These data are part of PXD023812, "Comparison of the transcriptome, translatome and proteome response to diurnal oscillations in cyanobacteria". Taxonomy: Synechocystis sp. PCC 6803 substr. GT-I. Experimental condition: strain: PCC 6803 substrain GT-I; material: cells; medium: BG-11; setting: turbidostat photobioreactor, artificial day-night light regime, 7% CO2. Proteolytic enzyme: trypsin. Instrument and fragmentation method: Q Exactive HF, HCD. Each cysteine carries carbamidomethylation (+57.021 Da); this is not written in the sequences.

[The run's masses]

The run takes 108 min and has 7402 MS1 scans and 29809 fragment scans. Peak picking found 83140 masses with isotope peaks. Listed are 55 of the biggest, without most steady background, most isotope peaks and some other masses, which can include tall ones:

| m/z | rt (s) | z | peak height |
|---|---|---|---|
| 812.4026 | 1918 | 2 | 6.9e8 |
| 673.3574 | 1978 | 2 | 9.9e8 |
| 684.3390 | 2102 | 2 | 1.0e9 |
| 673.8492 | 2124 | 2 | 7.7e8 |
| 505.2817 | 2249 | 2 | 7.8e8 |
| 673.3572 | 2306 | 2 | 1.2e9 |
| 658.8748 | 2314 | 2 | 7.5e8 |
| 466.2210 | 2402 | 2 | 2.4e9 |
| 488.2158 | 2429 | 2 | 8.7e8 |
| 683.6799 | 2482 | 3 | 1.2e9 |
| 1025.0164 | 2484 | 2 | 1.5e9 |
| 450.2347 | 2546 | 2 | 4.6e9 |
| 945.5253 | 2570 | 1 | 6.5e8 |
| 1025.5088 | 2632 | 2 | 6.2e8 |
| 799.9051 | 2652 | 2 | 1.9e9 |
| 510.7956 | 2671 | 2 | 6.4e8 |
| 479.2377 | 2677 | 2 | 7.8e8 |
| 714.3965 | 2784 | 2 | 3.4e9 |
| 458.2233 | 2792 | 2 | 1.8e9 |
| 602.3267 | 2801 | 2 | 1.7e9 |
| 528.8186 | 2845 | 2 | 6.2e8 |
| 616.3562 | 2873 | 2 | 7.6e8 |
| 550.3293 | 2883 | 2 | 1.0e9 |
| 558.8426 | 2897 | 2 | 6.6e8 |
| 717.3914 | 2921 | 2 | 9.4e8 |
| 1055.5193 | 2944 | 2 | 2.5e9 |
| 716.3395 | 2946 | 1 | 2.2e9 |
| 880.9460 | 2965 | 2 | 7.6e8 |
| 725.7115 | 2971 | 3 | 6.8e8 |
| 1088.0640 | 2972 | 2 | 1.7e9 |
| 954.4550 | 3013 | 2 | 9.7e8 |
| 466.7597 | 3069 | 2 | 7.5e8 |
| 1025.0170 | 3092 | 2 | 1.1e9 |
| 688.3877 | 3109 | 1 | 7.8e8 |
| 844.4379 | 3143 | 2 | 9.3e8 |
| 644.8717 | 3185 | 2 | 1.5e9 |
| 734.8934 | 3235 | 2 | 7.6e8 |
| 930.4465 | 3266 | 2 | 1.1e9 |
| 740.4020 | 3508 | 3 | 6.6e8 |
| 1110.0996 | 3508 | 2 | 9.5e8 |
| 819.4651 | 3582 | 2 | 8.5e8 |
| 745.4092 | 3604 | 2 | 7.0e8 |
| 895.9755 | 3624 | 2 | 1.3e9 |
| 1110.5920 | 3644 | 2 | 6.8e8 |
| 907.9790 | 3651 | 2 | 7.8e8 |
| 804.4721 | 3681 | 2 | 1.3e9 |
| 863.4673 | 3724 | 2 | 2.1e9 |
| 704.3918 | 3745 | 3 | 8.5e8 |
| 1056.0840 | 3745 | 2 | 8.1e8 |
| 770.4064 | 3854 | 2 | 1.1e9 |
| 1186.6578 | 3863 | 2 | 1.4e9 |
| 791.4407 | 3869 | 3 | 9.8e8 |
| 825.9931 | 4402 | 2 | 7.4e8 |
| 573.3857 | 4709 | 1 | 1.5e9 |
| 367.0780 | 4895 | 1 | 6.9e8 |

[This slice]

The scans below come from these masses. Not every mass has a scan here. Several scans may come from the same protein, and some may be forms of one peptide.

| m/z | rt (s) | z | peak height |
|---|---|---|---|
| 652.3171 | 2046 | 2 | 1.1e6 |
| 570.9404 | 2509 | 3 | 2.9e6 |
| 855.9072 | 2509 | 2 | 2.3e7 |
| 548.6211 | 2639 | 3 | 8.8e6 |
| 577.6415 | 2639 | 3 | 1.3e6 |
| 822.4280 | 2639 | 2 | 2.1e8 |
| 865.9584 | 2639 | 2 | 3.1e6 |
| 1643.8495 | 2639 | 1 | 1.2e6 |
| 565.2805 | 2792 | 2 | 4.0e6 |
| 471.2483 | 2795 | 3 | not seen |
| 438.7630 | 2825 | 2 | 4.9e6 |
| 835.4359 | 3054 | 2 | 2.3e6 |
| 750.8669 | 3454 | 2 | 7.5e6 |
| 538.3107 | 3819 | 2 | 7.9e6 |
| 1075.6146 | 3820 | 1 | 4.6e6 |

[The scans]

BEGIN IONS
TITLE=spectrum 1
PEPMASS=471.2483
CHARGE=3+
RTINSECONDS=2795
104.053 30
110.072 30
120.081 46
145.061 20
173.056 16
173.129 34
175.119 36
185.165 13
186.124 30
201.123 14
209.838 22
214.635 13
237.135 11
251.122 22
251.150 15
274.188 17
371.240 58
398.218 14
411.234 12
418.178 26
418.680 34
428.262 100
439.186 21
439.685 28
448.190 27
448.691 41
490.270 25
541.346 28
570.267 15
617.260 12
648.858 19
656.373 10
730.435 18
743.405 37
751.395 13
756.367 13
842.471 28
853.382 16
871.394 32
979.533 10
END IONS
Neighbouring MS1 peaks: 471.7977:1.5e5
Candidates: {"N[Deamidated]GFIHVSDLGPVR": 0.99}
Identified fragments: 175.119 = y1+, 274.188 = y2+, 371.240 = y3+, 186.124 = y3++, 428.262 = y4+, 214.635 = y4++, 541.346 = y5+, 656.373 = y6+, 743.405 = y7+, 842.471 = y8+, 979.533 = y9+, 490.270 = y9++, 648.858 = y12++, 173.056 = b2+, 570.267 = b5+, 756.367 = b7+, 871.394 = b8+, 411.234 = y4-NH3+, 853.382 = b8-H2O+, 145.061 = a2+, 237.135 = int. HV, 251.150 = int. IH, 398.218 = int. FIH, 110.072 = imm. H, 120.081 = imm. F

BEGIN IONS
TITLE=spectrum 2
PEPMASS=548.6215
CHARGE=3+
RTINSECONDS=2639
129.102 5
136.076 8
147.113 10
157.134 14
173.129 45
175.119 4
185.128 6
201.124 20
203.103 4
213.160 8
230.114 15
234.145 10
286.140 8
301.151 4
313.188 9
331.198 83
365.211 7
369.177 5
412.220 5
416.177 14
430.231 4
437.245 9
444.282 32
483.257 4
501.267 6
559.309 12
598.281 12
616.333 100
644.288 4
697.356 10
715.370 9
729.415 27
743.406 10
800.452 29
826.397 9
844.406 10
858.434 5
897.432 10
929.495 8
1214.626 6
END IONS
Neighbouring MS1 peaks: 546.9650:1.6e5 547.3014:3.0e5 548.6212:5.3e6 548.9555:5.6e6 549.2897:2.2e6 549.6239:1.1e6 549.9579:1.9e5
Candidates: {"SLTQADVEAIGDLPSK": 0.99}
Identified fragments: 147.113 = y1+, 234.145 = y2+, 331.198 = y3+, 444.282 = y4+, 559.309 = y5+, 616.333 = y6+, 729.415 = y7+, 365.211 = y7++, 800.452 = y8+, 929.495 = y9+, 1214.626 = y12+, 201.124 = b2+, 430.231 = b4+, 501.267 = b5+, 715.370 = b7+, 844.406 = b8+, 129.102 = y1-H2O+, 313.188 = y3-H2O+, 412.220 = b4-H2O+, 483.257 = b5-H2O+, 598.281 = b6-H2O+, 697.356 = b7-H2O+, 826.397 = b8-H2O+, 897.432 = b9-H2O+, 173.129 = a2+, 157.134 = int. AI-CO, 185.128 = int. AI, 230.114 = int. TQ, 286.140 = int. ADV, 301.151 = int. TQA, 416.177 = int. TQAD

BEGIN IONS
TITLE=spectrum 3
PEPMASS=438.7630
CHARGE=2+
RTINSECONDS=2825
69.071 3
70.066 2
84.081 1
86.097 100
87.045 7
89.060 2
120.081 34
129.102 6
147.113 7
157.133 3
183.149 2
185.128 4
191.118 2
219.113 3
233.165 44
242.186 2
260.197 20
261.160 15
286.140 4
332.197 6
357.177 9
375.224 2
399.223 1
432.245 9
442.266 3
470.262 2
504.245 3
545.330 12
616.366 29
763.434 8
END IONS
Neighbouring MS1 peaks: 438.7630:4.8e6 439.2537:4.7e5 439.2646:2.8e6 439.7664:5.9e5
Candidates: {"IFALGDLK": 0.99}
Identified fragments: 147.113 = y1+, 260.197 = y2+, 375.224 = y3+, 432.245 = y4+, 545.330 = y5+, 616.366 = y6+, 763.434 = y7+, 261.160 = b2+, 332.197 = b3+, 129.102 = y1-H2O+, 242.186 = y2-H2O+, 233.165 = a2+, 157.133 = int. AL-CO, 185.128 = int. AL, 191.118 = int. FA-CO, 219.113 = int. FA, 286.140 = int. LGD, 357.177 = int. ALGD, 399.223 = int. LGDL, 84.081 = imm. K-NH3, 86.097 = imm. L/I, 120.081 = imm. F

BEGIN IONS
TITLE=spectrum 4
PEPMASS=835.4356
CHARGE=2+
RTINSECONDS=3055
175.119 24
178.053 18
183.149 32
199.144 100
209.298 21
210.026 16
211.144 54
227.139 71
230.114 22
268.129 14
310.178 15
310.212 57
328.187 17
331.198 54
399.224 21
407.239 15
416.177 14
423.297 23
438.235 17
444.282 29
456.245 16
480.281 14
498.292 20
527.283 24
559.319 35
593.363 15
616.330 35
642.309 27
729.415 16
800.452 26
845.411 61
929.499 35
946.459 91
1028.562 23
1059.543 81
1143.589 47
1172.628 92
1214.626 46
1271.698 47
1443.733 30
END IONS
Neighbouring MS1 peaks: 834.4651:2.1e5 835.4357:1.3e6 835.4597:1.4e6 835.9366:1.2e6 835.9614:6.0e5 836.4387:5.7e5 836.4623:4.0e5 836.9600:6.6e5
Compared with scan 2, this peptide measures about 26.01 Da heavier. Shared peaks include that scan's y3+, y4+, y6+, y7+, y8+, y9+ and y12+. Shifted by that mass: scan 2's b2+ to 227.139, b4+ to 456.245, b5+ to 527.283.
Candidates: {"[Delta:H(2)C(2)]-SLTQADVEAIGDLPSK": 0.75}
Identified fragments: 331.198 = y3+, 444.282 = y4+, 616.330 = y6+, 729.415 = y7+, 800.452 = y8+, 929.499 = y9+, 1028.562 = y10+, 1143.589 = y11+, 1214.626 = y12+, 1443.733 = y14+, 227.139 = b2+, 328.187 = b3+, 456.245 = b4+, 527.283 = b5+, 642.309 = b6+, 310.178 = b3-H2O+, 438.235 = b4-H2O+, 199.144 = a2+, 183.149 = int. LP-CO, 211.144 = int. LP, 230.114 = int. TQ, 399.224 = int. IGDL, 416.177 = int. TQAD

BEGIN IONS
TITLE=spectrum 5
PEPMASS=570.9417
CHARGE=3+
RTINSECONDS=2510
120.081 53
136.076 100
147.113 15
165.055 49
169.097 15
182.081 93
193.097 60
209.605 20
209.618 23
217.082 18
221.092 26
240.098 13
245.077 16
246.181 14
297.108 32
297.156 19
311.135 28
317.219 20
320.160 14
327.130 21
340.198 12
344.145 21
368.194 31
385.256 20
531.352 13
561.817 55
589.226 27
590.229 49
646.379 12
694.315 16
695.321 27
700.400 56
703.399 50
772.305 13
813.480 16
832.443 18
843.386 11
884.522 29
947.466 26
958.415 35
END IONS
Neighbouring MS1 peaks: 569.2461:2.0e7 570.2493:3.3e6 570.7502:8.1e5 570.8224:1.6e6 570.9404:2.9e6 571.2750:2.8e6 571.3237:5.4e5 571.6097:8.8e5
Candidates: {"GYVEDVTDEGDTLAVK": 0.99}
Identified fragments: 147.113 = y1+, 246.181 = y2+, 317.219 = y3+, 531.352 = y5+, 646.379 = y6+, 703.399 = y7+, 832.443 = y8+, 947.466 = y9+, 221.092 = b2+, 320.160 = b3+, 193.097 = a2+, 344.145 = int. VED, 136.076 = imm. Y

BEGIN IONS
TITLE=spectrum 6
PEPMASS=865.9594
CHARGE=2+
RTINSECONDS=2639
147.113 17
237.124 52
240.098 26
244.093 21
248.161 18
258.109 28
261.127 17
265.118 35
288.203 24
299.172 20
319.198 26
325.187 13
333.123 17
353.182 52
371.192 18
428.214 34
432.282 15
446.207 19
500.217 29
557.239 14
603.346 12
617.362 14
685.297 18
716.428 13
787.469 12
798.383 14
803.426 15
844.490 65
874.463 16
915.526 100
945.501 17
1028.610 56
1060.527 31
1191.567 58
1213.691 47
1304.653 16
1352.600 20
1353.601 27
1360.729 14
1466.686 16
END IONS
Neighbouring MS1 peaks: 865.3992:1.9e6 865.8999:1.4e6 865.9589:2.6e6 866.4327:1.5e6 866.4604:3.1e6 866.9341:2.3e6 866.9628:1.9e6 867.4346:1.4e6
Candidates: {"EQLM[Oxidation]GQIAGGINALATK": 0.99}
Identified fragments: 147.113 = y1+, 248.161 = y2+, 319.198 = y3+, 432.282 = y4+, 617.362 = y6+, 787.469 = y8+, 844.490 = y9+, 915.526 = y10+, 1028.610 = y11+, 1213.691 = y13+, 1360.729 = y14+, 258.109 = b2+, 371.192 = b3+, 240.098 = b2-H2O+, 353.182 = b3-H2O+, 500.217 = b4-H2O+, 557.239 = b5-H2O+, 685.297 = b6-H2O+, 798.383 = b7-H2O+, 261.127 = int. LM[Oxidation], 333.123 = int. M[Oxidation]GQ, 446.207 = int. QLM[Oxidation]G
Probably mixed in: LANEIMDAANETGAAIK/2 at m/z 866.43, with 299.172 = b3+, 428.214 = b4+, 803.426 = y8+, 874.463 = y9+, 945.501 = y10+, 1060.527 = y11+, 1191.567 = y12+, 1304.653 = y13+

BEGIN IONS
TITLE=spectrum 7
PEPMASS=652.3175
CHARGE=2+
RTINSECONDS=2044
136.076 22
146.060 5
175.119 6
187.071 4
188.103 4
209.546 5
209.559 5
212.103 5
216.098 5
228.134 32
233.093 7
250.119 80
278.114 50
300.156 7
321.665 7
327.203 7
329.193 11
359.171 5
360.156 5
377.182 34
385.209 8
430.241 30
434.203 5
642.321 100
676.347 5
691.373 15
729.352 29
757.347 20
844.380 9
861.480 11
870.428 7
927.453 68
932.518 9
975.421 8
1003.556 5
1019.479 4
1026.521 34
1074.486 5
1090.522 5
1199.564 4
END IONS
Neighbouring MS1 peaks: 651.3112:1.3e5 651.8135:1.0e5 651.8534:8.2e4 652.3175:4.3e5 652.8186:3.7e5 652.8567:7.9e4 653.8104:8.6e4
Candidates: {"NYVGLDPDTPGR": 0.99}
Identified fragments: 175.119 = y1+, 329.193 = y3+, 430.241 = y4+, 642.321 = y6+, 321.665 = y6++, 757.347 = y7+, 870.428 = y8+, 927.453 = y9+, 1026.521 = y10+, 278.114 = b2+, 377.182 = b3+, 434.203 = b4+, 359.171 = b3-H2O+, 360.156 = b3-NH3+, 250.119 = a2+, 385.209 = int. VGLD, 136.076 = imm. Y

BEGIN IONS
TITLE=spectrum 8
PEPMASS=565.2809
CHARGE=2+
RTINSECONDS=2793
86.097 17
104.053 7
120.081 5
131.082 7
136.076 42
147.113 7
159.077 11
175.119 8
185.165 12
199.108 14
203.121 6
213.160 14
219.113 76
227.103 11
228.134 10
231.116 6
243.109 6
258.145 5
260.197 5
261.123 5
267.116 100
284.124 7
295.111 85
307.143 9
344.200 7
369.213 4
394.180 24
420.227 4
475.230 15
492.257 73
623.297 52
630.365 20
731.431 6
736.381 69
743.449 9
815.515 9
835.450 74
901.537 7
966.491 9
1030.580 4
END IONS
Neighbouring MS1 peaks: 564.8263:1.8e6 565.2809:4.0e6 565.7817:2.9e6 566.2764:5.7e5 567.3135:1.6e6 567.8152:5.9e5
Candidates: {"YMVLMPYGR": 0.99}
Identified fragments: 175.119 = y1+, 492.257 = y4+, 623.297 = y5+, 736.381 = y6+, 835.450 = y7+, 966.491 = y8+, 295.111 = b2+, 394.180 = b3+, 475.230 = y4-NH3+, 267.116 = a2+, 185.165 = int. VL-CO, 203.121 = int. MV-CO, 213.160 = int. VL, 231.116 = int. MV, 261.123 = int. PY, 344.200 = int. MVL, 86.097 = imm. L/I, 104.053 = imm. M, 136.076 = imm. Y

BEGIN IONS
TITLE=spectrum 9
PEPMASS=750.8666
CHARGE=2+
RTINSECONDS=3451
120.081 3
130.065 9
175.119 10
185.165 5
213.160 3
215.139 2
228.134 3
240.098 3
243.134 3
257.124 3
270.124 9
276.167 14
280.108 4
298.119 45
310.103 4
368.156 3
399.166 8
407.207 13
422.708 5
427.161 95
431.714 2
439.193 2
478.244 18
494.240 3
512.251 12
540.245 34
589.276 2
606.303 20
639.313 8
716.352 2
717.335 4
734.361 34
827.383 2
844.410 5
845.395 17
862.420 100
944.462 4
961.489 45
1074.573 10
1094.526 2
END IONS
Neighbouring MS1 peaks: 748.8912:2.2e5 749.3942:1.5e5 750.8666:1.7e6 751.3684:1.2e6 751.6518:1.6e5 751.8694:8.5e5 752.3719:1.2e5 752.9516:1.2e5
Candidates: {"[Gln->pyro-Glu]-QWELVQQQAMTR": 0.99}
Identified fragments: 175.119 = y1+, 276.167 = y2+, 407.207 = y3+, 478.244 = y4+, 606.303 = y5+, 734.361 = y6+, 862.420 = y7+, 431.714 = y7++, 961.489 = y8+, 1074.573 = y9+, 298.119 = b2+, 427.161 = b3+, 540.245 = b4+, 639.313 = b5+, 1094.526 = b9+, 589.276 = y5-NH3+, 716.352 = y6-H2O+, 717.335 = y6-NH3+, 844.410 = y7-H2O+, 845.395 = y7-NH3+, 422.708 = y7-H2O++, 944.462 = y8-NH3+, 280.108 = b2-H2O+, 270.124 = a2+, 399.166 = a3+, 512.251 = a4+, 185.165 = int. LV-CO, 213.160 = int. LV, 215.139 = int. EL-CO, 228.134 = int. VQ, 243.134 = int. EL, 257.124 = int. QQ

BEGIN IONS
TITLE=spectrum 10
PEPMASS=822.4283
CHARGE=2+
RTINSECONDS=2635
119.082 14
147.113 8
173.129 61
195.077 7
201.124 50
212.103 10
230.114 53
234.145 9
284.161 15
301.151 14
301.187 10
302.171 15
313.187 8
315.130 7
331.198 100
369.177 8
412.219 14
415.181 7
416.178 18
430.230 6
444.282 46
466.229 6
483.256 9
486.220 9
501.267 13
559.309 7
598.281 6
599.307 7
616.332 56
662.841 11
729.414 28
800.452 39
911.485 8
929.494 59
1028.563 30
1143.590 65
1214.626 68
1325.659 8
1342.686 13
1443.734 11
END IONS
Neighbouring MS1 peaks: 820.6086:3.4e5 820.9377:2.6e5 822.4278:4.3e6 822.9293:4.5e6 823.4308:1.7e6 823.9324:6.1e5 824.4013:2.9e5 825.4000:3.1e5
The same neutral mass as scan 2, in a different charge state and at about the same time. Recurring here: that scan's y3+, y4+, y5+, y6+, y7+, y8+, y9+ and y12+.
Candidates: {"SLTQADVEAIGDLPSK": 0.99}
Identified fragments: 147.113 = y1+, 234.145 = y2+, 331.198 = y3+, 444.282 = y4+, 559.309 = y5+, 616.332 = y6+, 729.414 = y7+, 800.452 = y8+, 929.494 = y9+, 1028.563 = y10+, 1143.590 = y11+, 1214.626 = y12+, 1342.686 = y13+, 1443.734 = y14+, 201.124 = b2+, 302.171 = b3+, 430.230 = b4+, 501.267 = b5+, 313.187 = y3-H2O+, 599.307 = y6-NH3+, 911.485 = y9-H2O+, 1325.659 = y13-NH3+, 662.841 = y13-H2O++, 284.161 = b3-H2O+, 412.219 = b4-H2O+, 483.256 = b5-H2O+, 598.281 = b6-H2O+, 173.129 = a2+, 212.103 = int. TQ-H2O, 230.114 = int. TQ, 301.151 = int. TQA, 315.130 = int. QAD, 415.181 = int. ADVE, 416.178 = int. TQAD

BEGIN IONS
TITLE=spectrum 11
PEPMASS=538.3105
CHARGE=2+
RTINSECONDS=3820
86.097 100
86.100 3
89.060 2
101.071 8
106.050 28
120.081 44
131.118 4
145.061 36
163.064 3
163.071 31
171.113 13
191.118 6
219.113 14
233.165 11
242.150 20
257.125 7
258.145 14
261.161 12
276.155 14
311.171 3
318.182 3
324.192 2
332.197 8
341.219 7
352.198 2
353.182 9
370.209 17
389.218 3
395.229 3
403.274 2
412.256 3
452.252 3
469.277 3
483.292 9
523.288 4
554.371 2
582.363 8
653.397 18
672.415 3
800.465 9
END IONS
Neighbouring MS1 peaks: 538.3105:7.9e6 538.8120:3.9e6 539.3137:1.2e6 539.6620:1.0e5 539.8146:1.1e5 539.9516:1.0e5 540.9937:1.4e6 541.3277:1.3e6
Candidates: {"LQQLVAFLGS": 0.99}
Identified fragments: 106.050 = y1+, 163.071 = y2+, 276.155 = y3+, 242.150 = b2+, 370.209 = b3+, 483.292 = b4+, 582.363 = b5+, 653.397 = b6+, 800.465 = b7+, 145.061 = y2-H2O+, 258.145 = y3-H2O+, 352.198 = b3-H2O+, 353.182 = b3-NH3+, 171.113 = int. VA, 191.118 = int. AF-CO, 219.113 = int. AF, 233.165 = int. FL-CO, 257.125 = int. QQ, 261.161 = int. FL, 318.182 = int. VAF, 332.197 = int. AFL, 341.219 = int. QLV, 389.218 = int. AFLG, 412.256 = int. QLVA, 469.277 = int. QQLV, 86.097 = imm. L/I, 101.071 = imm. Q, 120.081 = imm. F

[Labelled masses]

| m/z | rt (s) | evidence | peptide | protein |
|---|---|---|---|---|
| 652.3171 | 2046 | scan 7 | NYVGLDPDTPGR | Slr0600 protein (P74746) |
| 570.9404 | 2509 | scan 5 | GYVEDVTDEGDTLAVK | Slr0600 protein (P74746) |
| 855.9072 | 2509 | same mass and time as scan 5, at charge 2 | GYVEDVTDEGDTLAVK | Slr0600 protein (P74746) |
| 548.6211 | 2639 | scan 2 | SLTQADVEAIGDLPSK | rplJ |
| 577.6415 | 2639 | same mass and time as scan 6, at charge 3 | EQLM[Oxidation]GQIAGGINALATK | rplJ |
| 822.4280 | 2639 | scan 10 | SLTQADVEAIGDLPSK | rplJ |
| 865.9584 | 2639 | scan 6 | EQLM[Oxidation]GQIAGGINALATK | rplJ |
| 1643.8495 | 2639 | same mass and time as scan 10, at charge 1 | SLTQADVEAIGDLPSK | rplJ |
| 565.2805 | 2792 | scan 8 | YMVLMPYGR | rne |
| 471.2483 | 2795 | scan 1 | N[Deamidated]GFIHVSDLGPVR | rne |
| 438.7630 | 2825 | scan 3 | IFALGDLK | Slr0600 protein (P74746) |
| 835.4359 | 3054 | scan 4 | [Delta:H(2)C(2)]-SLTQADVEAIGDLPSK (uncertain) | rplJ, if the peptide is right |
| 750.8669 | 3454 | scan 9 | [Gln->pyro-Glu]-QWELVQQQAMTR | rne |
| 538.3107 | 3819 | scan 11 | LQQLVAFLGS | trpD |
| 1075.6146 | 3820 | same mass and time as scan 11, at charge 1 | LQQLVAFLGS | trpD |

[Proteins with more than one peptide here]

- Scans 1, 8 and 9: 3 peptides of Ribonuclease E (rne, P72656). These scans cover residues 62-74, 118-126 and 181-192 of its 674 residues.
- Scans 2, 6 and 10: 2 peptides of Large ribosomal subunit protein uL10 (rplJ, P23350). These scans cover residues 118-150 of its 173 residues. Scan 4 may belong here too.
- Scans 3, 5 and 7: 3 peptides of Slr0600 protein (slr0600, P74746). These scans cover residues 59-70, 90-105 and 284-291 of its 326 residues.